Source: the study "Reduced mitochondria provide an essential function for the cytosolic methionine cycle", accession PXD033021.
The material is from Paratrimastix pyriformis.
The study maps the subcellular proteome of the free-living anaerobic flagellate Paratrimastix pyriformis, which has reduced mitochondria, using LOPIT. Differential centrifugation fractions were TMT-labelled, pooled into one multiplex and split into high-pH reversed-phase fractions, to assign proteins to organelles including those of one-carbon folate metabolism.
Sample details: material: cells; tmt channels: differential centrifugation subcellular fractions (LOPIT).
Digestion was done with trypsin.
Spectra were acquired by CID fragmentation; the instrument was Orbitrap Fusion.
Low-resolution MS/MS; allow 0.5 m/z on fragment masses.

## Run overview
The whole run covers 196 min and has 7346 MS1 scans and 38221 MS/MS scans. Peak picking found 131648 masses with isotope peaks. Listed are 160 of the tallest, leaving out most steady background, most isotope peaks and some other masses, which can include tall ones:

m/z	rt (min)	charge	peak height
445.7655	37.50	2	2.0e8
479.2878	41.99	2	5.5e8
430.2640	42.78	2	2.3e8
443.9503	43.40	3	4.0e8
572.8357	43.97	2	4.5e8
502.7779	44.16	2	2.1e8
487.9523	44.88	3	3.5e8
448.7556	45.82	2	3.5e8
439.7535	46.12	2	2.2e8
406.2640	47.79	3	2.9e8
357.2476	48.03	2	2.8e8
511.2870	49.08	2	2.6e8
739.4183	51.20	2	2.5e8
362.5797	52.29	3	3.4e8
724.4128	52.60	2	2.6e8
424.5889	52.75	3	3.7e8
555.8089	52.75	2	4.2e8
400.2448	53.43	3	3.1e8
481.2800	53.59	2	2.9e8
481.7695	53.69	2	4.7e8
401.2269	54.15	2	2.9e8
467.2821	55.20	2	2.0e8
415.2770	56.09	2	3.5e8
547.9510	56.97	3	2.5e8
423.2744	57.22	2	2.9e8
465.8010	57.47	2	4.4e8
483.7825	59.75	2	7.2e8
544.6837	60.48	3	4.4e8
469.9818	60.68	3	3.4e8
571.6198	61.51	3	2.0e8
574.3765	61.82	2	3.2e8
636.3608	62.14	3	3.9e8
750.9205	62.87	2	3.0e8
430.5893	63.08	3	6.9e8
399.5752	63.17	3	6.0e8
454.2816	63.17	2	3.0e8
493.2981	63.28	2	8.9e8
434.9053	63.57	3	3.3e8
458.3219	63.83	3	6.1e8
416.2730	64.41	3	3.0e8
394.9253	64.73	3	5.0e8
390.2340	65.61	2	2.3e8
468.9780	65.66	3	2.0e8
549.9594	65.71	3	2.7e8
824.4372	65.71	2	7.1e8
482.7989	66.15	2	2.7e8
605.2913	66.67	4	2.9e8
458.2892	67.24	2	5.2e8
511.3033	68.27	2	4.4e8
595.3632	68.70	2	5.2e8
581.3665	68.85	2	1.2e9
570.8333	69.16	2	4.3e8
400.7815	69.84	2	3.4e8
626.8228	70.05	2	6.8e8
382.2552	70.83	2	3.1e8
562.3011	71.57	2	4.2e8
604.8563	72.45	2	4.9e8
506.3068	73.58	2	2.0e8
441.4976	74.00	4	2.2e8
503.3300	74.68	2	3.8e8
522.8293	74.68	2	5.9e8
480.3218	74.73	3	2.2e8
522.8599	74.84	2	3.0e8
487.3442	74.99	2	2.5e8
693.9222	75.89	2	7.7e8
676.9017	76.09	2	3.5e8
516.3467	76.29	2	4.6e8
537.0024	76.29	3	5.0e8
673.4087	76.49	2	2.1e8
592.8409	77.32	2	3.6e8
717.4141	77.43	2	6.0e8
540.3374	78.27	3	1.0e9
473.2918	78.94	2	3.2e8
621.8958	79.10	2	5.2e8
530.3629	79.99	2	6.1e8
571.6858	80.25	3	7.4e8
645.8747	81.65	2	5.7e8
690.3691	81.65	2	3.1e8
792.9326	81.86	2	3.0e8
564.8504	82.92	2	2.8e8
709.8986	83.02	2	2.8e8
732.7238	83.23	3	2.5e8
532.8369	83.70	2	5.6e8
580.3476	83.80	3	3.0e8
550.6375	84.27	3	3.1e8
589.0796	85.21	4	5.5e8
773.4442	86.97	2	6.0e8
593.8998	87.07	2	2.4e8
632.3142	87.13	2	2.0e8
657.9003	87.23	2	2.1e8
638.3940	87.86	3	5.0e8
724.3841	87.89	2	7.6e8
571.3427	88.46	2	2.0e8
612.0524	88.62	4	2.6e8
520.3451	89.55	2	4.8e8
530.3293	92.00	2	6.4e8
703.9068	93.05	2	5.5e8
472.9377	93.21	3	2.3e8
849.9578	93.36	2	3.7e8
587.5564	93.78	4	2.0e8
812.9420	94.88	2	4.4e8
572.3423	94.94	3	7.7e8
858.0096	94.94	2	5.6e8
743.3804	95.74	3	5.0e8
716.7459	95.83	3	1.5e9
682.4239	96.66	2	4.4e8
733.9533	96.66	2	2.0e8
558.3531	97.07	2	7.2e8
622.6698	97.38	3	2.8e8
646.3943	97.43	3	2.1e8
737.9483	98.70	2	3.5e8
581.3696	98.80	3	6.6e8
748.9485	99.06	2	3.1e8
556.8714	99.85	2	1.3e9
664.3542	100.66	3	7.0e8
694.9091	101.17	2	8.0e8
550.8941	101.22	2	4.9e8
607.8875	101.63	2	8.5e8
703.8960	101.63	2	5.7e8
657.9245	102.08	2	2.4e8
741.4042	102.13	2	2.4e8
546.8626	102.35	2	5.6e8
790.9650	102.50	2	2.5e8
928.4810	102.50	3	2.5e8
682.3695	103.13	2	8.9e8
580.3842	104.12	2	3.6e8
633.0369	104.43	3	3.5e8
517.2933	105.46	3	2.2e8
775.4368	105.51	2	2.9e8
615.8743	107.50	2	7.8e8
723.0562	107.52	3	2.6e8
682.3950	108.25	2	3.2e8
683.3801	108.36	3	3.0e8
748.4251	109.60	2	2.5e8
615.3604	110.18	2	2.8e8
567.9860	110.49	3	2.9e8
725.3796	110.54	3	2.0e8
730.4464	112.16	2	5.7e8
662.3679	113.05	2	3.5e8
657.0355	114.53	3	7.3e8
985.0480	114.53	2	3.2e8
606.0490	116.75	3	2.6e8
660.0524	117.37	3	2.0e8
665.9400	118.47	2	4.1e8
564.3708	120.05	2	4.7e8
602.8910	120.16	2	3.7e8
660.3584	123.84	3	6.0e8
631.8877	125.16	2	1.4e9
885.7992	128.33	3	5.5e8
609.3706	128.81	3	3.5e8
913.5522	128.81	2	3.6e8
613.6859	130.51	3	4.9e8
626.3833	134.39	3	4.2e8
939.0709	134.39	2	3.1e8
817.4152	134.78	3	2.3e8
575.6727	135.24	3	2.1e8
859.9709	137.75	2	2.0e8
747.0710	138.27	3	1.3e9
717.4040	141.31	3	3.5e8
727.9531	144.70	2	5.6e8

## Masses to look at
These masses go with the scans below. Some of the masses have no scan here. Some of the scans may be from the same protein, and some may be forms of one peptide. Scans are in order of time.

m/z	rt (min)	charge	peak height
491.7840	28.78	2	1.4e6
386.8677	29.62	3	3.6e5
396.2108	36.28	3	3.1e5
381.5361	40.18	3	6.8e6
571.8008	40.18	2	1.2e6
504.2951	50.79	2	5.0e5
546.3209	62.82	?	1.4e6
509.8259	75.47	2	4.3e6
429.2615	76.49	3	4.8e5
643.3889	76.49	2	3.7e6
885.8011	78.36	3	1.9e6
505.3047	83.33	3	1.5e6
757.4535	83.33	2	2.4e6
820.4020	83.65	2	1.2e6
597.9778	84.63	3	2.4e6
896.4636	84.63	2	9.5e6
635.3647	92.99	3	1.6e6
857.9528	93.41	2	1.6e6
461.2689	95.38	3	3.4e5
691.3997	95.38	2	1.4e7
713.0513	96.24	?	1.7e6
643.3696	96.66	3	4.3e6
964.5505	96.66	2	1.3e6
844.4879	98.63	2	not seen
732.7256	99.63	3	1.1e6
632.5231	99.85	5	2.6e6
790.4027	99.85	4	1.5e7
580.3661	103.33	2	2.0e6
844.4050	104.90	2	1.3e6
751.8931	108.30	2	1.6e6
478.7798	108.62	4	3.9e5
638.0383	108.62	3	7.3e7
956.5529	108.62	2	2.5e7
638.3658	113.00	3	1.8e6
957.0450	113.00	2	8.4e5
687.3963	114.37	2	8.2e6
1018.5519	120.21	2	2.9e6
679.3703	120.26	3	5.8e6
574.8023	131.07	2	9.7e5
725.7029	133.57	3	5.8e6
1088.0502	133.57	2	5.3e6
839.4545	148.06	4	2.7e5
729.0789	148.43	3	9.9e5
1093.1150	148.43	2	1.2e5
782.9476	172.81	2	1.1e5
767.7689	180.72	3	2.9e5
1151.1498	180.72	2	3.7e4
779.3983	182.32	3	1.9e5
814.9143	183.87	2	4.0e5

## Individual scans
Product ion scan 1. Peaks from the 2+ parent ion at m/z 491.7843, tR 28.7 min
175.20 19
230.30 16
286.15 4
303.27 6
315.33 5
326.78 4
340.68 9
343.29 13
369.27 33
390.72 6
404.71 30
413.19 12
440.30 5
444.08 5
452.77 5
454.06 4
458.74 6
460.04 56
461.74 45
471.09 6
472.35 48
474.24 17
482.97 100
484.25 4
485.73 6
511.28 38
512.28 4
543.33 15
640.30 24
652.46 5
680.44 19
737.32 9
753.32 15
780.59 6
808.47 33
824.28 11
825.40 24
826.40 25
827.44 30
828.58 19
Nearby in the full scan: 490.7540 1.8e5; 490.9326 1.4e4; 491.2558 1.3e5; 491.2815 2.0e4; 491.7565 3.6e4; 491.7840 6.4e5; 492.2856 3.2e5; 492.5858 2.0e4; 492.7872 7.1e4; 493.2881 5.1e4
Plausible peptides:
  (+229.16)-LEAHGAR (prob. 0.99)
Protein: NADPH-dependent oxidoreductase (PAPYR_896, A0ABQ8UXJ1)
Peaks accounted for: y1 175.20; y3 303.27; y4 440.30; y5 511.28; y6 640.30; b1 343.29; b2 472.35; b3 543.33; b4 680.44; b4^2+ 340.68; b5 737.32; b5^2+ 369.27; b6 808.47; b6^2+ 404.71; y3-17 286.15; a1 315.33; a4 652.46; precursor-18^2+ 482.97; y5 isotope 512.28

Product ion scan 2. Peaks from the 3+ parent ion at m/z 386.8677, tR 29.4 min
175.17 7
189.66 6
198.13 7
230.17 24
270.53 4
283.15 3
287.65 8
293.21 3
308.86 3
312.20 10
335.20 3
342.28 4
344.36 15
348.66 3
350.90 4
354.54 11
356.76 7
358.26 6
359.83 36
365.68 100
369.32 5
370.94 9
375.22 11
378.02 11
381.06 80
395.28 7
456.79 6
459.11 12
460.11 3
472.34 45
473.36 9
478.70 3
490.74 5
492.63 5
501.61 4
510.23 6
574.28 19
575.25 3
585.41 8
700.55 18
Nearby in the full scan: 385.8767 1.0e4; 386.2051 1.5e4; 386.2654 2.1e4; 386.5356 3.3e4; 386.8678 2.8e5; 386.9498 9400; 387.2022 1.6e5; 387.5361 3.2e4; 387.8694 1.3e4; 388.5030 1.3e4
Plausible peptides:
  (+229.16)-GANLDM(+15.99)HR (prob. 0.99)
Protein: Hydrogenase maturase (PAPYR_1252, A0ABQ8UWZ2)
Peaks accounted for: y1 175.17; y2 312.20; y4 574.28; y4^2+ 287.65; y5^2+ 344.36; b2 358.26; b3 472.34; b4 585.41; b4^2+ 293.21; b5 700.55; b5^2+ 350.90; y3^2+ or y5^3+ 230.17; precursor-18^3+ 381.06; b3 isotope 473.36; y4 isotope 575.25

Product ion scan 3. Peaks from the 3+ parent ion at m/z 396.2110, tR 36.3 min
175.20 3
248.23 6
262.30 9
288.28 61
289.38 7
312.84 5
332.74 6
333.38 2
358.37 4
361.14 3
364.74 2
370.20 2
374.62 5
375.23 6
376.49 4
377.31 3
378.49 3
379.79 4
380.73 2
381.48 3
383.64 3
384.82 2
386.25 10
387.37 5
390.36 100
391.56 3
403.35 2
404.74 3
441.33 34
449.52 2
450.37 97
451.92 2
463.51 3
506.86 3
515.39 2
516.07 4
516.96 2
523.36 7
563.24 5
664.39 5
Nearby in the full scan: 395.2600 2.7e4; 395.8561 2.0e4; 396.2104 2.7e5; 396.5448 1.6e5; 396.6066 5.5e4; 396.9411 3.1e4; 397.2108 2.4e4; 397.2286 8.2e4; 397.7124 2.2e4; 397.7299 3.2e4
Plausible peptides:
  (+229.16)-GVHTC(+57.02)DLR (prob. 0.95)
Protein: Uncharacterized protein (PAPYR_5712, A0ABQ8UGY1)
Peaks accounted for: y1 175.20; y2 288.28; y4 563.24; y5 664.39; y5^2+ 332.74; b2 386.25; b3 523.36; b3^2+ 262.30; b4^2+ 312.84; b6^2+ 450.37; b7^2+ 506.86; b6-18^2+ 441.33; a2 358.37; precursor-18^3+ 390.36

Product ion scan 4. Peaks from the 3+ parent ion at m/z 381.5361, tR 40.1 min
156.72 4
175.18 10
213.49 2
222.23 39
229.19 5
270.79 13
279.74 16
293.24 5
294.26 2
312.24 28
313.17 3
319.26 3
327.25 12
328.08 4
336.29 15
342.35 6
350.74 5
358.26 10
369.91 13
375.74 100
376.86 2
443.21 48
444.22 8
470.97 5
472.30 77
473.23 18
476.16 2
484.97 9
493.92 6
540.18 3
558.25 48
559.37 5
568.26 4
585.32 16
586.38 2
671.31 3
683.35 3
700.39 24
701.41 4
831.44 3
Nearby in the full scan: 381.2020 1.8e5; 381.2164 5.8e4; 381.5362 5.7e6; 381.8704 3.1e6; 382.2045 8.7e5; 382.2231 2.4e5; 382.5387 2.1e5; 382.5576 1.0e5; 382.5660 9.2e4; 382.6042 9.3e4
Compared with scan 2, this peptide measures about 15.99 Da lighter. Recurring here: scan 2's b2, b3, b4, b4^2+, b5, b5^2+, y1 and y2. Moved by the same mass, divided by the ion's charge: that scan's y4 to 558.25, y4^2+ to 279.74, y5^2+ to 336.29.
Plausible peptides:
  (+229.16)-GANLDMHR (prob. 0.99)
Protein: Hydrogenase maturase (PAPYR_1252, A0ABQ8UWZ2)
Peaks accounted for: y1 175.18; y2 312.24; y2^2+ 156.72; y3 443.21; y3^2+ 222.23; y4 558.25; y4^2+ 279.74; y5 671.31; y5^2+ 336.29; b2 358.26; b3 472.30; b4 585.32; b4^2+ 293.24; b5 700.39; b5^2+ 350.74; b6 831.44; b7^2+ 484.97; y4-18^2+ 270.79; y5-18^2+ 327.25; b5-17 683.35; precursor-18^3+ 375.74; b3 isotope 473.23; y4 isotope 559.37; b4 isotope 586.38; b5 isotope 701.41

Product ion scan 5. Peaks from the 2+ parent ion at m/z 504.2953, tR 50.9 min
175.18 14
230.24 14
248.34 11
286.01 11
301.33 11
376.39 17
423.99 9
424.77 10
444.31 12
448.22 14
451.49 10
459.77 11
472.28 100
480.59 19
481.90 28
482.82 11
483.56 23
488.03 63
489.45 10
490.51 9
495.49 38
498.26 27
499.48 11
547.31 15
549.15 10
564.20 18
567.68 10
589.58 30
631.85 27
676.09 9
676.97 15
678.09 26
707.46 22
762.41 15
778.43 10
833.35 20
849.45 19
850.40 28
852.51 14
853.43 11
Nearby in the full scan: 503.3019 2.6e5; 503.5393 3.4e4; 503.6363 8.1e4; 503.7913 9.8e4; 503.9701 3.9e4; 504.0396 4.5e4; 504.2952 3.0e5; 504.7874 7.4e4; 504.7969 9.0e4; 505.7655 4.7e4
Plausible peptides: none found

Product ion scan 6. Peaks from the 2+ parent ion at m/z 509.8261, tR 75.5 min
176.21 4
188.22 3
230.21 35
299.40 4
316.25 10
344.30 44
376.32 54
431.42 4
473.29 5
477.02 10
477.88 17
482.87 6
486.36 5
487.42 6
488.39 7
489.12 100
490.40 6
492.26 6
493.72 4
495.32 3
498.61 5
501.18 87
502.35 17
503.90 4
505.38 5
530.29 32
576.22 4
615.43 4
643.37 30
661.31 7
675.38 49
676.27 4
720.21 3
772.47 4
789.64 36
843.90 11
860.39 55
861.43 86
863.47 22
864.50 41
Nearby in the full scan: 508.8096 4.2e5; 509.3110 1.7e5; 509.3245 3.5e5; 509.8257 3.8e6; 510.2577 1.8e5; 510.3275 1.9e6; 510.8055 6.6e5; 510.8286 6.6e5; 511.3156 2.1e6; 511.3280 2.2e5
Plausible peptides: unassigned

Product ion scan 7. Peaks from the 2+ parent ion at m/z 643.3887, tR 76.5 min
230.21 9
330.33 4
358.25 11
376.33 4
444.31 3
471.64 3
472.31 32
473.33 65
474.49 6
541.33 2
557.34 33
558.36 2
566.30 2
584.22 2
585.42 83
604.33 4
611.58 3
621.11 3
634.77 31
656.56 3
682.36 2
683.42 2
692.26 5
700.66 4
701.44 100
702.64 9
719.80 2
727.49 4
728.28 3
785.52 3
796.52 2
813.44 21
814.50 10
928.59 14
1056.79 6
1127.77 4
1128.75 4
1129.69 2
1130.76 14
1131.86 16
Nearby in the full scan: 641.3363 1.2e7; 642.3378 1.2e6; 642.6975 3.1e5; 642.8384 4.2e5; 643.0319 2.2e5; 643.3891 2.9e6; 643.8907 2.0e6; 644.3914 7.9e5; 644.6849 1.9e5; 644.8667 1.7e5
Plausible peptides:
  (+229.16)-QNIPMPK(+229.16) (prob. 0.99)
Protein: HEAT repeat-containing protein 1 (PAPYR_595, A0ABQ8UVW5)
Peaks accounted for: y1 376.33; y2 473.33; y3 604.33; y4 701.44; y5 814.50; y6 928.59; b1 358.25; b2 472.31; b3 585.42; b4 682.36; b5 813.44; a1 330.33; a2 444.31; a3 557.34; a5 785.52; precursor-18^2+ 634.77; y2 isotope 474.49

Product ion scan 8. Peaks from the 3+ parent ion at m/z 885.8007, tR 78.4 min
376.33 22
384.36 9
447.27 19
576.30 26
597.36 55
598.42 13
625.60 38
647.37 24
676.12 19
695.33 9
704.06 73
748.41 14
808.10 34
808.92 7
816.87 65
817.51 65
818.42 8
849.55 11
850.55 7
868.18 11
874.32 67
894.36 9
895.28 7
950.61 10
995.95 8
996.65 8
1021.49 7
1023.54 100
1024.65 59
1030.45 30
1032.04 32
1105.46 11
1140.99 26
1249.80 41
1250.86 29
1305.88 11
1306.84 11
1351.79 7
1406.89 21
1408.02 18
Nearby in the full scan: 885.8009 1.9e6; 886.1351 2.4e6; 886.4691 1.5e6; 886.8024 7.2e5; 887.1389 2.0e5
Plausible peptides:
  (+229.16)-GNPVPEAEPGQTPTTTTTAEAK(+229.16) (prob. 0.99)
Protein: Uncharacterized protein (PAPYR_5712, A0ABQ8UGY1)
Peaks accounted for: y1 376.33; y2 447.27; y3 576.30; y4 647.37; y5 748.41; y6 849.55; y7 950.61; y10 1249.80; y10^2+ 625.60; y11^2+ 676.12; y14^2+ 816.87; y18^2+ 1030.45; b4 597.36; b7 894.36; b8 1023.54; b12^2+ 704.06; b20^2+ 1105.46; b21^2+ 1140.99; y14-18^2+ 808.10; b18-18^2+ 995.95; b12-18^2+ or b12-17^2+ 695.33; b4 isotope 598.42; y6 isotope 850.55; b8 isotope 1024.65; y10 isotope 1250.86

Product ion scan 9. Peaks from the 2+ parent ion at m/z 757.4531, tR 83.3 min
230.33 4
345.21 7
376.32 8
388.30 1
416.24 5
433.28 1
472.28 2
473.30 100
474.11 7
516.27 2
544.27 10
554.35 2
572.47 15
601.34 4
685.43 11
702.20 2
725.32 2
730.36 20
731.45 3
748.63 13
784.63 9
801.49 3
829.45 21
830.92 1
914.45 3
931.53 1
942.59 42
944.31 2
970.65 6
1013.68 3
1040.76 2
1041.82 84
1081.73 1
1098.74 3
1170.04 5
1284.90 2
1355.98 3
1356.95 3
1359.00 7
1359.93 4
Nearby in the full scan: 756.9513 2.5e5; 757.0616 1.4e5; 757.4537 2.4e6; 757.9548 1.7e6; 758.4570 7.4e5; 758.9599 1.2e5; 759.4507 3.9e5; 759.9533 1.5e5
Plausible peptides:
  (+229.16)-DAQGEVLVPK(+229.16) (prob. 0.99)
Protein: NADPH-dependent oxidoreductase (PAPYR_896, A0ABQ8UXJ1)
Peaks accounted for: y1 376.32; y2 473.30; y3 572.47; y4 685.43; y5 784.63; y7 970.65; y8 1098.74; b1 345.21; b2 416.24; b3 544.27; b4 601.34; b5 730.36; b6 829.45; b7 942.59; b8 1041.82; y3-18 554.35; y8-17 1081.73; a2 388.30; a3 516.27; a6 801.49; a7 914.45; a8 1013.68; precursor-18^2+ 748.63; y2 isotope 474.11; b5 isotope 731.45

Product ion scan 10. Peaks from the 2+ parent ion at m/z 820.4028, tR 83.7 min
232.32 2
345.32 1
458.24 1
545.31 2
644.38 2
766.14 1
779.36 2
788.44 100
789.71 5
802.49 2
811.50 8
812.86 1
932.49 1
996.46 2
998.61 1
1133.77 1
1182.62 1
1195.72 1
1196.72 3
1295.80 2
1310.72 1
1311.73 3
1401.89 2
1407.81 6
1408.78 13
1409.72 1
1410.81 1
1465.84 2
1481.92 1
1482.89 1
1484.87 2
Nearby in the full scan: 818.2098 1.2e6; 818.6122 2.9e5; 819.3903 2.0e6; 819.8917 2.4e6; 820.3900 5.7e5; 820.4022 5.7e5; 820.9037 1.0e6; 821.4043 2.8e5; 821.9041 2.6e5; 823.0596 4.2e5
Plausible peptides:
  (+229.16)-DLSVGTM(+15.99)IAGC(+57.02)DR (prob. 0.90)
Protein: Proteasome subunit beta (PAPYR_3641, A0ABQ8URA7)
Peaks accounted for: b6 802.49; b12 1465.84; precursor-18^2+ 811.50

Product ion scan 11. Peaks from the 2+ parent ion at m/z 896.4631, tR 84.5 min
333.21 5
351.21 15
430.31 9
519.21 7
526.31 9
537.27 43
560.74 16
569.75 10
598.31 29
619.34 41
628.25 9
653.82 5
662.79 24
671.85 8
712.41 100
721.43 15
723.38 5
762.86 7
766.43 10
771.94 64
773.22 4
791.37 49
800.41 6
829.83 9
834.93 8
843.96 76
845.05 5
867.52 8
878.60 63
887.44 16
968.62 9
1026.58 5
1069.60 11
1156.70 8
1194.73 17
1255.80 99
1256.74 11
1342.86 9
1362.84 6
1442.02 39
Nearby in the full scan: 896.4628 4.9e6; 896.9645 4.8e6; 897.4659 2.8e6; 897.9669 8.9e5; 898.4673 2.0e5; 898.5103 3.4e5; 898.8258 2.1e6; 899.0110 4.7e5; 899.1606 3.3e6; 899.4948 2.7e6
Plausible peptides:
  (+229.16)-AEPAPATTTSVSVTGSS (prob. 0.99)
Protein: Proteasome subunit beta (PAPYR_3641, A0ABQ8URA7)
Peaks accounted for: y4 351.21; y6 537.27; y8 723.38; y11 1026.58; y13 1194.73; y15 1362.84; b2 430.31; b4 598.31; b6 766.43; b7 867.52; b8 968.62; b9 1069.60; b10 1156.70; b11 1255.80; b12 1342.86; b13 1442.02; y4-18 333.21; y6-18 519.21; precursor-18^2+ 887.44; b11 isotope 1256.74

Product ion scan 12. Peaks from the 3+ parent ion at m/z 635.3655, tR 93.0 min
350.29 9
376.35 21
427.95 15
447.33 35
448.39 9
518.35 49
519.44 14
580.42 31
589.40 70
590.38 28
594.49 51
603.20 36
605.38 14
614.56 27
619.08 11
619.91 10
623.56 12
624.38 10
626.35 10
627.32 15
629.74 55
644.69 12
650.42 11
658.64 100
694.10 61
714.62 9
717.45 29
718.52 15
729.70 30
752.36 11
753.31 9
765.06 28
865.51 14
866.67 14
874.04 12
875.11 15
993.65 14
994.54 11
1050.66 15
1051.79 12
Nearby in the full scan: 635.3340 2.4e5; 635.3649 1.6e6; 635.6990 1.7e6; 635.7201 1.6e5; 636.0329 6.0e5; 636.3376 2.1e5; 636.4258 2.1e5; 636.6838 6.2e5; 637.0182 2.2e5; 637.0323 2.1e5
Plausible peptides:
  (+229.16)-FVEFIQGHQAAAK(+229.16) (prob. 0.99)
Protein: NADPH-dependent oxidoreductase (PAPYR_896, A0ABQ8UXJ1)
Peaks accounted for: y1 376.35; y2 447.33; y3 518.35; y4 589.40; y5 717.45; y6^2+ 427.95; y10^2+ 650.42; b3 605.38; b4 752.36; b5 865.51; b6 993.65; b7 1050.66; b8^2+ 594.49; b9^2+ 658.64; b10^2+ 694.10; b11^2+ 729.70; b12^2+ 765.06; precursor-18^3+ 629.74; y2 isotope 448.39; y3 isotope 519.44; y4 isotope 590.38; y5 isotope 718.52; b7 isotope 1051.79

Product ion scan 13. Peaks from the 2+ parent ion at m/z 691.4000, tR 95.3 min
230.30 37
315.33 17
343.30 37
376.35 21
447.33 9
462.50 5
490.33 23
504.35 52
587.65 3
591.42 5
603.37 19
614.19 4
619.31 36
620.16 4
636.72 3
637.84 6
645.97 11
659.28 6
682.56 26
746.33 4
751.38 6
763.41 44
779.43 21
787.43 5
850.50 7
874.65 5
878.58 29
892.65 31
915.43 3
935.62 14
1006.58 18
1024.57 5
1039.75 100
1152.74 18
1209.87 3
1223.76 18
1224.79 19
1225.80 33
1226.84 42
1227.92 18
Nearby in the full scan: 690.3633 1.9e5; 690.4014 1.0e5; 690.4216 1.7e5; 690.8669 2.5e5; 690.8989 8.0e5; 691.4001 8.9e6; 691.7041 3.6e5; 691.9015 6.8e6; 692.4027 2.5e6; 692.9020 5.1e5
Plausible peptides:
  (+229.16)-IFEC(+57.02)VGAK(+229.16) (prob. 0.99)
Protein: NADPH-dependent oxidoreductase (PAPYR_896, A0ABQ8UXJ1)
Peaks accounted for: y1 376.35; y2 447.33; y3 504.35; y4 603.37; y5 763.41; y6 892.65; y7 1039.75; b1 343.30; b2 490.33; b3 619.31; b4 779.43; b5 878.58; b6 935.62; b7 1006.58; y5-17 746.33; y6-18 874.65; a1 315.33; a2 462.50; a3 591.42; a4 751.38; a5 850.50; precursor-18^2+ 682.56; b3 isotope 620.16

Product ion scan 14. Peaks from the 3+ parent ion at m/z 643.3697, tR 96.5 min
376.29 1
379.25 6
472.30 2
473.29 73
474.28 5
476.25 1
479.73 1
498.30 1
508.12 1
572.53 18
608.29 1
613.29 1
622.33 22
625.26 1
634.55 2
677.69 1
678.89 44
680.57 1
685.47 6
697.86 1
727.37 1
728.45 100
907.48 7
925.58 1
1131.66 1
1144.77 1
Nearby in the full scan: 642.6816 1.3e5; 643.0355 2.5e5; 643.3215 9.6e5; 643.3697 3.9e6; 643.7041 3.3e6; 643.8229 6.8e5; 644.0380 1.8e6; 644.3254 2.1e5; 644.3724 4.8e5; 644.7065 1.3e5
Relative to scan 9, the neutral mass is about 414.20 Da heavier. The peaks in common include that scan's y2, y3 and y4.
Plausible peptides:
  (+229.16)-VM(+15.99)PADAQGEVLVPK(+229.16) (prob. 0.90)
Protein: NADPH-dependent oxidoreductase (PAPYR_896, A0ABQ8UXJ1)
Peaks accounted for: y2 473.29; y3 572.53; y4 685.47; b2 476.25; b10^2+ 622.33; b12^2+ 728.45; y2 isotope 474.28

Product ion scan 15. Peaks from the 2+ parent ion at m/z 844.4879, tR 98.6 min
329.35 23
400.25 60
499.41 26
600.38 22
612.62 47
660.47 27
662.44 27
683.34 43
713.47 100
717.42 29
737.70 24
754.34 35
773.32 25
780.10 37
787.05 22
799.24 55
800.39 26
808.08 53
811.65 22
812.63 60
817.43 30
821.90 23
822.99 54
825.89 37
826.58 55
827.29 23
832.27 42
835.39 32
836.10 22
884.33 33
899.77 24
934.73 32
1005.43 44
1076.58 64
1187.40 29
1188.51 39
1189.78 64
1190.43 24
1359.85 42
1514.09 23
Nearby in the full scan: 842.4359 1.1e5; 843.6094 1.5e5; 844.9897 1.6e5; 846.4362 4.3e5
Plausible peptides:
  (+229.16)-VAVLAASPAQYGGVR (prob. 0.99)
Protein: NADPH-dependent oxidoreductase (PAPYR_896, A0ABQ8UXJ1)
Peaks accounted for: y9 934.73; y10 1005.43; y11 1076.58; y12 1189.78; y14 1359.85; b1 329.35; b2 400.25; b3 499.41; b4 612.62; b5 683.34; b6 754.34; b14 1514.09; y6-17 662.44; precursor-18^2+ 835.39

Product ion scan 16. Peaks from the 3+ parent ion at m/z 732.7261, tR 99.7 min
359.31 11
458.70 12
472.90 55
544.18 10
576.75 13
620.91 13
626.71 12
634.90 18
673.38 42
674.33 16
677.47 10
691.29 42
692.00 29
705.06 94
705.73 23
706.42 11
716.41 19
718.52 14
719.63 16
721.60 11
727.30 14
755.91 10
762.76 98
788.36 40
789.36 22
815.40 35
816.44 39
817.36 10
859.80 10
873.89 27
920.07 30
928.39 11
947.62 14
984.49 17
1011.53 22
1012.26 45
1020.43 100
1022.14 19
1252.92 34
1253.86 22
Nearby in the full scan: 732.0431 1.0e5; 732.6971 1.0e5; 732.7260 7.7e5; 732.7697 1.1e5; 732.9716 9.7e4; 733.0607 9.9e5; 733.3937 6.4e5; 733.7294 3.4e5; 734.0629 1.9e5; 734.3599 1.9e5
Plausible peptides:
  (+229.16)-EANEDRPAGVLPPGLFER (prob. 0.99)
Protein: Uncharacterized protein (PAPYR_7877, A0ABQ8UD93)
Peaks accounted for: y6 718.52; y7 815.40; y8 928.39; y12 1252.92; y13^2+ 705.06; y14^2+ 762.76; b1 359.31; b3 544.18; b4 673.38; b6^2+ 472.90; b10^2+ 634.90; b11^2+ 691.29; b15^2+ 873.89; b17^2+ 1011.53; y12^2+ or b10-17^2+ 626.71; b5 or b13^2+ 788.36; b4 isotope 674.33; y12 isotope 1253.86

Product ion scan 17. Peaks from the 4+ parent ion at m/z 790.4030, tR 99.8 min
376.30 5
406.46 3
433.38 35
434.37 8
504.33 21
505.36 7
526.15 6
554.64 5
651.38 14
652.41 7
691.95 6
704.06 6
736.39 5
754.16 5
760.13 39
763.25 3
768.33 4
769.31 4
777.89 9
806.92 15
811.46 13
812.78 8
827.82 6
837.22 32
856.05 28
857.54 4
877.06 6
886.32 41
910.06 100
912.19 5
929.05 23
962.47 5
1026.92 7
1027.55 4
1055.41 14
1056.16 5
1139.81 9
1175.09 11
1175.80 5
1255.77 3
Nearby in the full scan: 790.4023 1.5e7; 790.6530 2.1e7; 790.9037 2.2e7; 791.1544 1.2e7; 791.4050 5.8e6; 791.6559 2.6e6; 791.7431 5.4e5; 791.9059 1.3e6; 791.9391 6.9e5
Plausible peptides:
  (+229.16)-NHFIDWPSRPTPGSTEGPAAC(+57.02)FAGK(+229.16) (prob. 0.99)
Protein: NADPH-dependent oxidoreductase (PAPYR_896, A0ABQ8UXJ1)
Peaks accounted for: y1 376.30; y2 433.38; y3 504.33; y4 651.38; y5 811.46; y5^2+ 406.46; y21^3+ 806.92; b9^2+ 691.95; b17^2+ 1055.41; b19^3+ 760.13; b21^3+ 837.22; y2 isotope 434.37; y3 isotope 505.36; y4 isotope 652.41

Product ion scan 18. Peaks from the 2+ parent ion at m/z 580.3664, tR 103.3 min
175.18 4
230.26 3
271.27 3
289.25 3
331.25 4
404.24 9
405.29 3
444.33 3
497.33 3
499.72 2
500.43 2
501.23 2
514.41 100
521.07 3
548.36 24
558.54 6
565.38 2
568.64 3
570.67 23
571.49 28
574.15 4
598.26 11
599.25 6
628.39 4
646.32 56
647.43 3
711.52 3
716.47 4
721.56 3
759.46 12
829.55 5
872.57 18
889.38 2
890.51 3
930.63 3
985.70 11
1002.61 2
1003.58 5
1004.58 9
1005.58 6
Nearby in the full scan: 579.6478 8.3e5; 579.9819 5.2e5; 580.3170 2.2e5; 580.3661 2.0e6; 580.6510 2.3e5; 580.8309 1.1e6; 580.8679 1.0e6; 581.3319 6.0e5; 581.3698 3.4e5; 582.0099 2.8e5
Plausible peptides:
  (+229.16)-TLSDIIIR (prob. 0.95)
Protein: DNA helicase (PAPYR_6963, A0ABQ8UJ77)
Peaks accounted for: y1 175.18; y4 514.41; y6 716.47; y7 829.55; b1 331.25; b2 444.33; b4 646.32; b5 759.46; b6 872.57; b7 985.70; y2-17 271.27; y4-17 497.33; b4-18 628.39; precursor-18^2+ 571.49; b4 isotope 647.43

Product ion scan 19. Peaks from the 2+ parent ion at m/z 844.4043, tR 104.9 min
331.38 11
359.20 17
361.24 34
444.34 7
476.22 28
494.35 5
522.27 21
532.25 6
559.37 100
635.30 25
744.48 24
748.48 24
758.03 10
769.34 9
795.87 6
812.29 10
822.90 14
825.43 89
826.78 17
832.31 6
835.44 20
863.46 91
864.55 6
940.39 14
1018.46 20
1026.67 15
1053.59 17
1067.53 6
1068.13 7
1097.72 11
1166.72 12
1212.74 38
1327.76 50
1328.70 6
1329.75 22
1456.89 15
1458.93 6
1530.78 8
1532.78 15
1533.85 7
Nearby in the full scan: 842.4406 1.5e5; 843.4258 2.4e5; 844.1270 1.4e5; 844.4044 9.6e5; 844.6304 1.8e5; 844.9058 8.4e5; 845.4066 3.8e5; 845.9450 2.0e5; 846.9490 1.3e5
Plausible peptides:
  (+229.16)-EYLLDYADDEGR (prob. 0.99)
Protein: Hydrogenase maturase (PAPYR_1252, A0ABQ8UWZ2)
Peaks accounted for: y3 361.24; y4 476.22; y7 825.43; y8 940.39; y9 1053.59; y10 1166.72; y11 1329.75; b1 359.20; b2 522.27; b3 635.30; b4 748.48; b5 863.46; b6 1026.67; b7 1097.72; b8 1212.74; b9 1327.76; b10 1456.89; a1 331.38; a2 494.35; b5 isotope 864.55; b9 isotope 1328.70

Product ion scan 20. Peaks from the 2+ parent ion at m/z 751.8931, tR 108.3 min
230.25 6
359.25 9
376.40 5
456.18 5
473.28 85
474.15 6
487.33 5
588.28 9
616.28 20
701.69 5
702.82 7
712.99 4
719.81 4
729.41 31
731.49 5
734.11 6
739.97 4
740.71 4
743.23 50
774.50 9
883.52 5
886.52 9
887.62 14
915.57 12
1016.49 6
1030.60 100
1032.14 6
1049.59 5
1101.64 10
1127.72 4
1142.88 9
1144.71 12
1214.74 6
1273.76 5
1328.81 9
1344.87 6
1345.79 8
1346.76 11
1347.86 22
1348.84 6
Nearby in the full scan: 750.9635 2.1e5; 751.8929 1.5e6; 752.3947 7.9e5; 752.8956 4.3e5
Plausible peptides:
  (+229.16)-EQEIWDALNR (prob. 0.99)
Protein: Hydrogenase maturase (PAPYR_1252, A0ABQ8UWZ2)
Peaks accounted for: y4 473.28; y6 774.50; y7 887.62; y8 1016.49; y9 1144.71; b1 359.25; b2 487.33; b3 616.28; b4 729.41; b5 915.57; b6 1030.60; b7 1101.64; b8 1214.74; b9 1328.81; y9-17 1127.72; a4 701.69; y5 or a3 588.28; precursor-18^2+ 743.23; y4 isotope 474.15

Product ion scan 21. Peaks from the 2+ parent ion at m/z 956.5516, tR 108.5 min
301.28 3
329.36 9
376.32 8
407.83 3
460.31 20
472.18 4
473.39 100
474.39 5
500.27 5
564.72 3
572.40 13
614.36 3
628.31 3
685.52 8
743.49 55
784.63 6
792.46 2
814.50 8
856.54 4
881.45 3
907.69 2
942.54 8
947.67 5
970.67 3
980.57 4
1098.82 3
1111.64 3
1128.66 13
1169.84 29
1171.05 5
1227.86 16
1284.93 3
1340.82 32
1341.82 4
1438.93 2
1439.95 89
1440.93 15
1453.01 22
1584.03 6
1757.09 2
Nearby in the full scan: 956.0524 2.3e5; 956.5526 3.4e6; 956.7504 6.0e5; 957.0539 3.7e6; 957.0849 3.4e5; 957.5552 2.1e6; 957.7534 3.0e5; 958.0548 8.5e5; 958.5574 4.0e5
Relative to scan 14, this peptide measures about 16.00 Da lighter. Recurring here: that scan's y2, y3 and y4. Shifted by that mass: that scan's b2 to 460.31.
Plausible peptides:
  (+229.16)-VMPADAQGEVLVPK(+229.16) (prob. 0.99)
Protein: NADPH-dependent oxidoreductase (PAPYR_896, A0ABQ8UXJ1)
Peaks accounted for: y1 376.32; y2 473.39; y3 572.40; y4 685.52; y5 784.63; y7 970.67; y8 1098.82; y9 1169.84; y10 1284.93; y12 1453.01; y13 1584.03; y13^2+ 792.46; b1 329.36; b2 460.31; b4 628.31; b5 743.49; b6 814.50; b7 942.54; b9 1128.66; b10 1227.86; b11 1340.82; b12 1439.95; b9-17 1111.64; a1 301.28; precursor-18^2+ 947.67; y2 isotope 474.39; b11 isotope 1341.82; b12 isotope 1440.93

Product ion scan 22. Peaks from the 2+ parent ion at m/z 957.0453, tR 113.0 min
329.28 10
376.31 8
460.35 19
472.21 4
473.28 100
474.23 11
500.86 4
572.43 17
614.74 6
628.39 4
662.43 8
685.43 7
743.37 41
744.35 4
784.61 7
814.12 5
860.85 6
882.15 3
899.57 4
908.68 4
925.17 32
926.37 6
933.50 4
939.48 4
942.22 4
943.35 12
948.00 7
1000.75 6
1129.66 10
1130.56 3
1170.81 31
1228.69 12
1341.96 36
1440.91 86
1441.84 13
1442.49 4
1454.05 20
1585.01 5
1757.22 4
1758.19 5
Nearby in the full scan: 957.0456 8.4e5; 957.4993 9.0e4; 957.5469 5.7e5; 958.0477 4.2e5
Compared with scan 21, the neutral mass is about 0.99 Da heavier. Recurring here: scan 21's b2, b4, b5, y1, y2, y3, y4 and y5.
Plausible peptides:
  (+229.16)-VMPADAQ(+0.98)GEVLVPK(+229.16) (prob. 0.98)
Protein: NADPH-dependent oxidoreductase (PAPYR_896, A0ABQ8UXJ1)
Peaks accounted for: y1 376.31; y2 473.28; y3 572.43; y4 685.43; y5 784.61; y9 1170.81; y12 1454.05; y13 1585.01; b1 329.28; b2 460.35; b4 628.39; b5 743.37; b7 943.35; b8 1000.75; b9 1129.66; b10 1228.69; b11 1341.96; b12 1440.91; precursor-18^2+ 948.00; y2 isotope 474.23; b5 isotope 744.35; b9 isotope 1130.56; b12 isotope 1441.84

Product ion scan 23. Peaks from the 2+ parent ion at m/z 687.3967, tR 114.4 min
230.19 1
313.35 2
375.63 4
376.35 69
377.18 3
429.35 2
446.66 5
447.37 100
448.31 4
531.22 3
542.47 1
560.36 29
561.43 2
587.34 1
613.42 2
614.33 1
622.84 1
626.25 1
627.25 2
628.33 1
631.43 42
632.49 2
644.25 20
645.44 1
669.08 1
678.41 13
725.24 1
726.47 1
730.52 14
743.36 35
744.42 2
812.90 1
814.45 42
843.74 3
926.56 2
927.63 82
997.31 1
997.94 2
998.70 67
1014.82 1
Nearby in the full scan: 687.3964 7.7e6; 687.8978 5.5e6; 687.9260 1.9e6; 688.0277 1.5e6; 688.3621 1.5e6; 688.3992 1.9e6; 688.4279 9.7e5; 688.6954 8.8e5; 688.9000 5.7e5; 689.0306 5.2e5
Plausible peptides:
  (+42.01)-SASDQLVAIAK(+229.16) (prob. 0.99)
Protein: HEAT repeat-containing protein 1 (PAPYR_595, A0ABQ8UVW5)
Peaks accounted for: y1 376.35; y2 447.37; y3 560.36; y4 631.43; y5 730.52; y6 843.74; b5 531.22; b6 644.25; b7 743.36; b8 814.45; b9 927.63; b10 998.70; precursor-18^2+ 678.41; y1 isotope 377.18; y2 isotope 448.31; y3 isotope 561.43; y4 isotope 632.49; b6 isotope 645.44; b7 isotope 744.42

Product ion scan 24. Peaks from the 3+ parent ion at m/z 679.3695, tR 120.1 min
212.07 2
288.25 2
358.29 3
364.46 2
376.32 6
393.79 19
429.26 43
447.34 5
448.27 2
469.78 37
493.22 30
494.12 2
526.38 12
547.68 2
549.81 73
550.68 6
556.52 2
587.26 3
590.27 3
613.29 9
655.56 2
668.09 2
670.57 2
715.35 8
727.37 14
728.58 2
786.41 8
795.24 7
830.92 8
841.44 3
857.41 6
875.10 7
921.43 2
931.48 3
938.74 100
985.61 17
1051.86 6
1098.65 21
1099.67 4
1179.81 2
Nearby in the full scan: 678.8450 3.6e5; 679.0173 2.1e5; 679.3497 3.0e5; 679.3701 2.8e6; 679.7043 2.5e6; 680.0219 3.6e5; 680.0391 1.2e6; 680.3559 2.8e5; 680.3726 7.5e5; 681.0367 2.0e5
Plausible peptides:
  (+229.16)-DLEQAAQLPNPDNIIR (prob. 0.99)
Protein: Hydrogenase maturase (PAPYR_1252, A0ABQ8UWZ2)
Peaks accounted for: y2 288.25; y6 727.37; y6^2+ 364.46; y7 841.44; y8 938.74; y8^2+ 469.78; y9^2+ 526.38; y10 1179.81; y10^2+ 590.27; b3 587.26; b4 715.35; b5 786.41; b5^2+ 393.79; b6 857.41; b6^2+ 429.26; b7 985.61; b7^2+ 493.22; b8 1098.65; b8^2+ 549.81; b10^2+ 655.56; b14^2+ 875.10; b15^2+ 931.48; y5-17 613.29; y8-17 921.43; b8 isotope 1099.67

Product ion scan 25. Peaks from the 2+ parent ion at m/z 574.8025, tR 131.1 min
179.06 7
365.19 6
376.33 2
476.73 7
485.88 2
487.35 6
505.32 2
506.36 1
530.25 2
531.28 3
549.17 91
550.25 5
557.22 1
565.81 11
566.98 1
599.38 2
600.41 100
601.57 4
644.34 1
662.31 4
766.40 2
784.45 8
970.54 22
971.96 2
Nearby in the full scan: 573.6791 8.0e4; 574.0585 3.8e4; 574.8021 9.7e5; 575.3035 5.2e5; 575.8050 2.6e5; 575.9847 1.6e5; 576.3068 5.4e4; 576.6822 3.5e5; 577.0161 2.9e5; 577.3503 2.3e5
Plausible peptides:
  (+229.16)-SGIIPSWC(+57.02) (prob. 0.99)
Protein: Hydrogenase maturase (PAPYR_1252, A0ABQ8UWZ2)
Peaks accounted for: y1 179.06; y2 365.19; y4 549.17; y5 662.31; b3 487.35; b4 600.41; b6 784.45; b7 970.54; y4-18 531.28; y5-18 644.34; precursor-18^2+ 565.81; y4 isotope 550.25; b4 isotope 601.57

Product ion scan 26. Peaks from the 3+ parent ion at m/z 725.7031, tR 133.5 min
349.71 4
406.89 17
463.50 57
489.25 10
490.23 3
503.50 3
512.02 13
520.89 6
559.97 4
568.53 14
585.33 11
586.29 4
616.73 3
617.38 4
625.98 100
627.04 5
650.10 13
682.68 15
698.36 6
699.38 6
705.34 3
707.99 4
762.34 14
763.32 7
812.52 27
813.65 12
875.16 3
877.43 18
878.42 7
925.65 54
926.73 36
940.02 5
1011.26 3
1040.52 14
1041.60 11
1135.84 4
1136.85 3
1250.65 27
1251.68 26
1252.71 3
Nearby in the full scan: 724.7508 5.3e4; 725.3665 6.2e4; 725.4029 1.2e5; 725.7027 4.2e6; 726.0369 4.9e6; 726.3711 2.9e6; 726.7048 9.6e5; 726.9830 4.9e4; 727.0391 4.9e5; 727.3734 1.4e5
Plausible peptides:
  (+229.16)-LNQLNLPLYDGDYEAAH (prob. 0.99)
Protein: NADPH-dependent oxidoreductase (PAPYR_896, A0ABQ8UXJ1)
Peaks accounted for: y6 705.34; y7 762.34; y8 877.43; y9 1040.52; y9^2+ 520.89; y11 1250.65; y11^2+ 625.98; y12^2+ 682.68; b3 585.33; b5 812.52; b5^2+ 406.89; b6 925.65; b6^2+ 463.50; b8 1135.84; b9^2+ 650.10; b13^2+ 875.16; b7^2+ or y9-18^2+ 512.02; b8^2+ or y10-18^2+ 568.53; b3 isotope 586.29; y7 isotope 763.32; b5 isotope 813.65; y8 isotope 878.42; b6 isotope 926.73; y9 isotope 1041.60; b8 isotope 1136.85; y11 isotope 1251.68

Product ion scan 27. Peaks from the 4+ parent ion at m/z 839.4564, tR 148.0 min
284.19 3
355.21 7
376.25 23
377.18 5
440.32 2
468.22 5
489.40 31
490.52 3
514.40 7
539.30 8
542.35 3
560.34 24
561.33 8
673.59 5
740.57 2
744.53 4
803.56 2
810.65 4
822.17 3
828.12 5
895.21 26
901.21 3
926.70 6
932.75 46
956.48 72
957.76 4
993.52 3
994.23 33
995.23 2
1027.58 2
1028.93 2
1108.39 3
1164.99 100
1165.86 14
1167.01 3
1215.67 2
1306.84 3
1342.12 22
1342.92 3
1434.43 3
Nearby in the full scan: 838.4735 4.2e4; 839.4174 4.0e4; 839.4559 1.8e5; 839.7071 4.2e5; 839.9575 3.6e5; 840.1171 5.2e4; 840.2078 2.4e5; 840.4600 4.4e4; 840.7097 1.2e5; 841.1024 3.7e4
Plausible peptides:
  (+229.16)-LNQLN(+0.98)LPLYDGDYEAAHGLPADAIALK(+229.16) (prob. 0.30)
  (+229.16)-LN(+0.98)QLNLPLYDGDYEAAHGLPADAIALK(+229.16) (prob. 0.25)
  (+229.16)-LNQ(+0.98)LNLPLYDGDYEAAHGLPADAIALK(+229.16) (prob. 0.20)
Protein: NADPH-dependent oxidoreductase (PAPYR_896, A0ABQ8UXJ1), if the peptide is right
Peaks accounted for (first sequence): y1 376.25; y2 489.40; y3 560.34; y4 673.59; y5 744.53; y8 1027.58; y8^2+ 514.40; y14^2+ 803.56; y18^2+ 1028.93; y19^3+ 740.57; y21^3+ 810.65; b6 926.70; b18^2+ 1108.39; b19^2+ 1164.99; b23^2+ 1342.12; y3-18 542.35; b2-17 440.32; y1 isotope 377.18; y2 isotope 490.52; y3 isotope 561.33

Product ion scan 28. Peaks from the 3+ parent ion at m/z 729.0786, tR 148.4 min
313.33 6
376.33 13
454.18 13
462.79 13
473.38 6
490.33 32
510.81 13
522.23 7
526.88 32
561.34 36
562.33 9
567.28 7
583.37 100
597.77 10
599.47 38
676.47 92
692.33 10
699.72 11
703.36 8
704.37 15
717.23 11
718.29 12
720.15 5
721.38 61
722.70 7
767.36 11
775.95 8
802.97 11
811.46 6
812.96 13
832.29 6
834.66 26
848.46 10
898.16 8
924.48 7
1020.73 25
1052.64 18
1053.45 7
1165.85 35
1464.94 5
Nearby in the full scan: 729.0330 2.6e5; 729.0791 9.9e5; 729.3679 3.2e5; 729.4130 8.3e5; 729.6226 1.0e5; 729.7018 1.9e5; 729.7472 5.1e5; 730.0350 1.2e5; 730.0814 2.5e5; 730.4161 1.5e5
Plausible peptides:
  (+229.16)-ANALPDLQIWLC(+57.02)ANK(+229.16) (prob. 0.99)
Protein: Ras-related protein Rab-5A (PAPYR_4052, A0ABQ8UTA4)
Peaks accounted for: y1 376.33; y2 490.33; y3 561.34; y4 721.38; y5 834.66; y6 1020.73; y6^2+ 510.81; y7^2+ 567.28; b4 599.47; b6 811.46; b7 924.48; b7^2+ 462.79; b8 1052.64; b8^2+ 526.88; b9 1165.85; b9^2+ 583.37; b10^2+ 676.47; b11 1464.94; b12^2+ 812.96; b13^2+ 848.46; y2-17 473.38; y4-18 703.36; y4-17 704.37; y3 isotope 562.33; b8 isotope 1053.45

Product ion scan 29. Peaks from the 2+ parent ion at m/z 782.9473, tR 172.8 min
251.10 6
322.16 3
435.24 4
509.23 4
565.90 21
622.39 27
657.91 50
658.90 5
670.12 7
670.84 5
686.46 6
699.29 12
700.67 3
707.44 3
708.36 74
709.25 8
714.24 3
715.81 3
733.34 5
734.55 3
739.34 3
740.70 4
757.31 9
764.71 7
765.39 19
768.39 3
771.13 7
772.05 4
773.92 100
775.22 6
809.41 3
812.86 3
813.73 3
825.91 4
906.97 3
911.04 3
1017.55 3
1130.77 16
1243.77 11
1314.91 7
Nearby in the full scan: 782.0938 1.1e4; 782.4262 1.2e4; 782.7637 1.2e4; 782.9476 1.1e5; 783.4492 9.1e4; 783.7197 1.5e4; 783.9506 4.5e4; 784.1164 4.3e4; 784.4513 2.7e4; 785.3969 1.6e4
Plausible peptides:
  (+229.16)-VLEVSPYIIATM (prob. 0.99)
Protein: Proteasome subunit beta (PAPYR_3641, A0ABQ8URA7)
Peaks accounted for: y2 251.10; y3 322.16; y4 435.24; b5 757.31; b7 1017.55; b8 1130.77; b9 1243.77; b10 1314.91; b5-18 739.34; precursor-18^2+ 773.92

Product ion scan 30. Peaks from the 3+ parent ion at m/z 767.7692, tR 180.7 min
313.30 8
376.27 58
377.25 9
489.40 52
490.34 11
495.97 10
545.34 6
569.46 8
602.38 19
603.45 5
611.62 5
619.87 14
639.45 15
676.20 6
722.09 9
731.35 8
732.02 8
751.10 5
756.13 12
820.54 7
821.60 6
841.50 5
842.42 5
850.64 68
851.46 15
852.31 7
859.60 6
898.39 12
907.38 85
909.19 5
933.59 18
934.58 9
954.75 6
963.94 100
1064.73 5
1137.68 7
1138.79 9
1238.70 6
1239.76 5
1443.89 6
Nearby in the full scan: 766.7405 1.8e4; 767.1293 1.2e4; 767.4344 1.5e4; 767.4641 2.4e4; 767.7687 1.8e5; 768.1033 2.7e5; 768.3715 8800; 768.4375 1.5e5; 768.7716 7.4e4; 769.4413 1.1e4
Plausible peptides:
  (+229.16)-DSLFQLGFTGFQELLK(+229.16) (prob. 0.99)
Protein: HEAT repeat-containing protein 1 (PAPYR_595, A0ABQ8UVW5)
Peaks accounted for: y1 376.27; y2 489.40; y3 602.38; y5 859.60; b3 545.34; b5 820.54; b6 933.59; b7^2+ 495.97; b8 1137.68; b8^2+ 569.46; b9 1238.70; b9^2+ 619.87; b11^2+ 722.09; b13^2+ 850.64; b14^2+ 907.38; b15^2+ 963.94; b10-18^2+ 639.45; b15-18^2+ 954.75; b14-18^2+ or b14-17^2+ 898.39; y1 isotope 377.25; y2 isotope 490.34; y3 isotope 603.45; b6 isotope 934.58; b9 isotope 1239.76

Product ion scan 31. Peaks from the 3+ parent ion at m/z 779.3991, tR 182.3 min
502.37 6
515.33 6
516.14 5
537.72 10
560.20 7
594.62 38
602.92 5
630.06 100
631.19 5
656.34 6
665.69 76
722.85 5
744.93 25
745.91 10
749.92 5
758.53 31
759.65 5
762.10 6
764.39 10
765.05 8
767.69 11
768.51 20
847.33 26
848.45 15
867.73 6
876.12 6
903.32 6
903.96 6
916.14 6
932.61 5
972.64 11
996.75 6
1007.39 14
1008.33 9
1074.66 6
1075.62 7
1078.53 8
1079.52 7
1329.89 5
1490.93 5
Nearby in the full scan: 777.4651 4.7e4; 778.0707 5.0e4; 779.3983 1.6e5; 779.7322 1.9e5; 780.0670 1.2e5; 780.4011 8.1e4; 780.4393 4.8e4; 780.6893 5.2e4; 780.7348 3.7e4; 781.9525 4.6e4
Plausible peptides:
  (+229.16)-TALPSFLDIAAC(+57.02)PFADAQQA (prob. 0.90)
Protein: HEAT repeat-containing protein 1 (PAPYR_595, A0ABQ8UVW5)
Peaks accounted for: y8 847.33; y9 1007.39; y10 1078.53; b3 515.33; b8 1074.66; b8^2+ 537.72; b10^2+ 630.06; b11 1329.89; b11^2+ 665.69; b14^2+ 867.73; b15^2+ 903.32; b11-18^2+ 656.34; y8 isotope 848.45; y9 isotope 1008.33; y10 isotope 1079.52

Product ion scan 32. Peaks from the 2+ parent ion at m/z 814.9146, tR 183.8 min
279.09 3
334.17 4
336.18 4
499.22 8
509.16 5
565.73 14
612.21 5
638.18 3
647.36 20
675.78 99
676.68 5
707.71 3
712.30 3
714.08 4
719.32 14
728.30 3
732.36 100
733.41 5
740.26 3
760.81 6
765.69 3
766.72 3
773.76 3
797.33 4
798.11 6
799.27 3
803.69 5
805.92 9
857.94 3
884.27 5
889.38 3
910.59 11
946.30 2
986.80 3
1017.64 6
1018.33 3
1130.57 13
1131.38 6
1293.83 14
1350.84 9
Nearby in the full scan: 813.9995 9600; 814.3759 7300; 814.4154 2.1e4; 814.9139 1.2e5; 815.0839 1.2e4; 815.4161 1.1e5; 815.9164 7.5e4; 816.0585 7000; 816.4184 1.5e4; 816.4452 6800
Plausible peptides:
  (+229.16)-C(+57.02)DDVGLGALYGLF (prob. 0.99)
Protein: Hydrogenase maturase (PAPYR_1252, A0ABQ8UWZ2)
Peaks accounted for: y2 279.09; y3 336.18; y4 499.22; y5 612.21; y7 740.26; y9 910.59; b4 719.32; b6 889.38; b7 946.30; b8 1017.64; b9 1130.57; b10 1293.83; b11 1350.84; precursor-18^2+ 805.92; b9 isotope 1131.38

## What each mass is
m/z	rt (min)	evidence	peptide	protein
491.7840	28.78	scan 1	(+229.16)-LEAHGAR	NADPH-dependent oxidoreductase (A0ABQ8UXJ1)
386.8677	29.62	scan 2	(+229.16)-GANLDM(+15.99)HR	Hydrogenase maturase (A0ABQ8UWZ2)
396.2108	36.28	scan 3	(+229.16)-GVHTC(+57.02)DLR	Uncharacterized protein (A0ABQ8UGY1)
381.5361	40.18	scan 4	(+229.16)-GANLDMHR	Hydrogenase maturase (A0ABQ8UWZ2)
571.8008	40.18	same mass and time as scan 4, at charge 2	(+229.16)-GANLDMHR	Hydrogenase maturase (A0ABQ8UWZ2)
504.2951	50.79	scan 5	unknown	-
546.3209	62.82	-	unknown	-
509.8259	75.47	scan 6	unknown	-
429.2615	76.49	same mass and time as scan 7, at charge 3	(+229.16)-QNIPMPK(+229.16)	HEAT repeat-containing protein 1 (A0ABQ8UVW5)
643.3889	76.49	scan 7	(+229.16)-QNIPMPK(+229.16)	HEAT repeat-containing protein 1 (A0ABQ8UVW5)
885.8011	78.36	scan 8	(+229.16)-GNPVPEAEPGQTPTTTTTAEAK(+229.16)	Uncharacterized protein (A0ABQ8UGY1)
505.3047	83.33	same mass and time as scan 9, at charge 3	(+229.16)-DAQGEVLVPK(+229.16)	NADPH-dependent oxidoreductase (A0ABQ8UXJ1)
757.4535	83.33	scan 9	(+229.16)-DAQGEVLVPK(+229.16)	NADPH-dependent oxidoreductase (A0ABQ8UXJ1)
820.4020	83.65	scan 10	(+229.16)-DLSVGTM(+15.99)IAGC(+57.02)DR	Proteasome subunit beta (A0ABQ8URA7)
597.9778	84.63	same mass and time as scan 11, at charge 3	(+229.16)-AEPAPATTTSVSVTGSS	Proteasome subunit beta (A0ABQ8URA7)
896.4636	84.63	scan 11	(+229.16)-AEPAPATTTSVSVTGSS	Proteasome subunit beta (A0ABQ8URA7)
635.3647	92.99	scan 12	(+229.16)-FVEFIQGHQAAAK(+229.16)	NADPH-dependent oxidoreductase (A0ABQ8UXJ1)
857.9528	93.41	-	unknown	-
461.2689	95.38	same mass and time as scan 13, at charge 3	(+229.16)-IFEC(+57.02)VGAK(+229.16)	NADPH-dependent oxidoreductase (A0ABQ8UXJ1)
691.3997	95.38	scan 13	(+229.16)-IFEC(+57.02)VGAK(+229.16)	NADPH-dependent oxidoreductase (A0ABQ8UXJ1)
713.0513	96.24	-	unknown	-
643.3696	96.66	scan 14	(+229.16)-VM(+15.99)PADAQGEVLVPK(+229.16)	NADPH-dependent oxidoreductase (A0ABQ8UXJ1)
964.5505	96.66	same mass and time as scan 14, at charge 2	(+229.16)-VM(+15.99)PADAQGEVLVPK(+229.16)	NADPH-dependent oxidoreductase (A0ABQ8UXJ1)
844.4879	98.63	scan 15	(+229.16)-VAVLAASPAQYGGVR	NADPH-dependent oxidoreductase (A0ABQ8UXJ1)
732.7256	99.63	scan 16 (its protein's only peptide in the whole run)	(+229.16)-EANEDRPAGVLPPGLFER	Uncharacterized protein (A0ABQ8UD93) (rests on one peptide)
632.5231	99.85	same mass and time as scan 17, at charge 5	(+229.16)-NHFIDWPSRPTPGSTEGPAAC(+57.02)FAGK(+229.16)	NADPH-dependent oxidoreductase (A0ABQ8UXJ1)
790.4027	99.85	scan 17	(+229.16)-NHFIDWPSRPTPGSTEGPAAC(+57.02)FAGK(+229.16)	NADPH-dependent oxidoreductase (A0ABQ8UXJ1)
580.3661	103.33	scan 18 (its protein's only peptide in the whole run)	(+229.16)-TLSDIIIR	DNA helicase (A0ABQ8UJ77) (rests on one peptide)
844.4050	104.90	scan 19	(+229.16)-EYLLDYADDEGR	Hydrogenase maturase (A0ABQ8UWZ2)
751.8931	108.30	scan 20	(+229.16)-EQEIWDALNR	Hydrogenase maturase (A0ABQ8UWZ2)
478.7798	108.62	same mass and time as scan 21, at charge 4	(+229.16)-VMPADAQGEVLVPK(+229.16)	NADPH-dependent oxidoreductase (A0ABQ8UXJ1)
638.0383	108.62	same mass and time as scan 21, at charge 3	(+229.16)-VMPADAQGEVLVPK(+229.16)	NADPH-dependent oxidoreductase (A0ABQ8UXJ1)
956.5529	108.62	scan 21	(+229.16)-VMPADAQGEVLVPK(+229.16)	NADPH-dependent oxidoreductase (A0ABQ8UXJ1)
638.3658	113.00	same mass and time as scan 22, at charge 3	(+229.16)-VMPADAQ(+0.98)GEVLVPK(+229.16)	NADPH-dependent oxidoreductase (A0ABQ8UXJ1)
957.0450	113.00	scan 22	(+229.16)-VMPADAQ(+0.98)GEVLVPK(+229.16)	NADPH-dependent oxidoreductase (A0ABQ8UXJ1)
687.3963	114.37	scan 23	(+42.01)-SASDQLVAIAK(+229.16)	HEAT repeat-containing protein 1 (A0ABQ8UVW5)
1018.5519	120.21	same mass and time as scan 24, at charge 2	(+229.16)-DLEQAAQLPNPDNIIR	Hydrogenase maturase (A0ABQ8UWZ2)
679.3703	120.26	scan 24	(+229.16)-DLEQAAQLPNPDNIIR	Hydrogenase maturase (A0ABQ8UWZ2)
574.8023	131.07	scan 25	(+229.16)-SGIIPSWC(+57.02)	Hydrogenase maturase (A0ABQ8UWZ2)
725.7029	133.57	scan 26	(+229.16)-LNQLNLPLYDGDYEAAH	NADPH-dependent oxidoreductase (A0ABQ8UXJ1)
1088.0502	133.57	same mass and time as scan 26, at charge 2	(+229.16)-LNQLNLPLYDGDYEAAH	NADPH-dependent oxidoreductase (A0ABQ8UXJ1)
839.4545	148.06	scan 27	(+229.16)-LNQLN(+0.98)LPLYDGDYEAAHGLPADAIALK(+229.16) (only a guess)	NADPH-dependent oxidoreductase (A0ABQ8UXJ1), if the peptide is right
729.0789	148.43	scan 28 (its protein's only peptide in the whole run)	(+229.16)-ANALPDLQIWLC(+57.02)ANK(+229.16)	Ras-related protein Rab-5A (A0ABQ8UTA4) (rests on one peptide)
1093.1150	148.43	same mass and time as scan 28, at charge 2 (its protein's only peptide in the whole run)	(+229.16)-ANALPDLQIWLC(+57.02)ANK(+229.16)	Ras-related protein Rab-5A (A0ABQ8UTA4) (rests on one peptide)
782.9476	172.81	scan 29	(+229.16)-VLEVSPYIIATM	Proteasome subunit beta (A0ABQ8URA7)
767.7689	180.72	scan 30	(+229.16)-DSLFQLGFTGFQELLK(+229.16)	HEAT repeat-containing protein 1 (A0ABQ8UVW5)
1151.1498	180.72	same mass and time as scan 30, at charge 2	(+229.16)-DSLFQLGFTGFQELLK(+229.16)	HEAT repeat-containing protein 1 (A0ABQ8UVW5)
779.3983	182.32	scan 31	(+229.16)-TALPSFLDIAAC(+57.02)PFADAQQA	HEAT repeat-containing protein 1 (A0ABQ8UVW5)
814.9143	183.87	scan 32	(+229.16)-C(+57.02)DDVGLGALYGLF	Hydrogenase maturase (A0ABQ8UWZ2)

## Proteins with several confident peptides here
- Scans 1, 9, 12, 13, 14, 15, 17, 21, 22 and 26: 8 peptides of NADPH-dependent oxidoreductase (PAPYR_896, A0ABQ8UXJ1). These scans cover residues 40-56, 92-116, 118-132, 140-161 and 181-200 of its 201 residues. Scan 27 may belong here too.
- Scans 2, 4, 19, 20, 24, 25 and 32: 6 peptides of Hydrogenase maturase (PAPYR_1252, A0ABQ8UWZ2). These scans cover residues 9-34, 132-139, 261-273, 542-549 and 585-596 of its 635 residues.
- Scans 3 and 8: 2 peptides of Uncharacterized protein (PAPYR_5712, A0ABQ8UGY1). These scans cover residues 258-265 and 440-461 of its 467 residues.
- Scans 7, 23, 30 and 31: 4 peptides of HEAT repeat-containing protein 1 (PAPYR_595, A0ABQ8UVW5). These scans cover residues 2-12, 39-54, 162-168 and 227-246 of its 470 residues.
- Scans 10, 11 and 29: 3 peptides of Proteasome subunit beta (PAPYR_3641, A0ABQ8URA7). These scans cover residues 59-70, 119-131 and 263-279 of its 279 residues.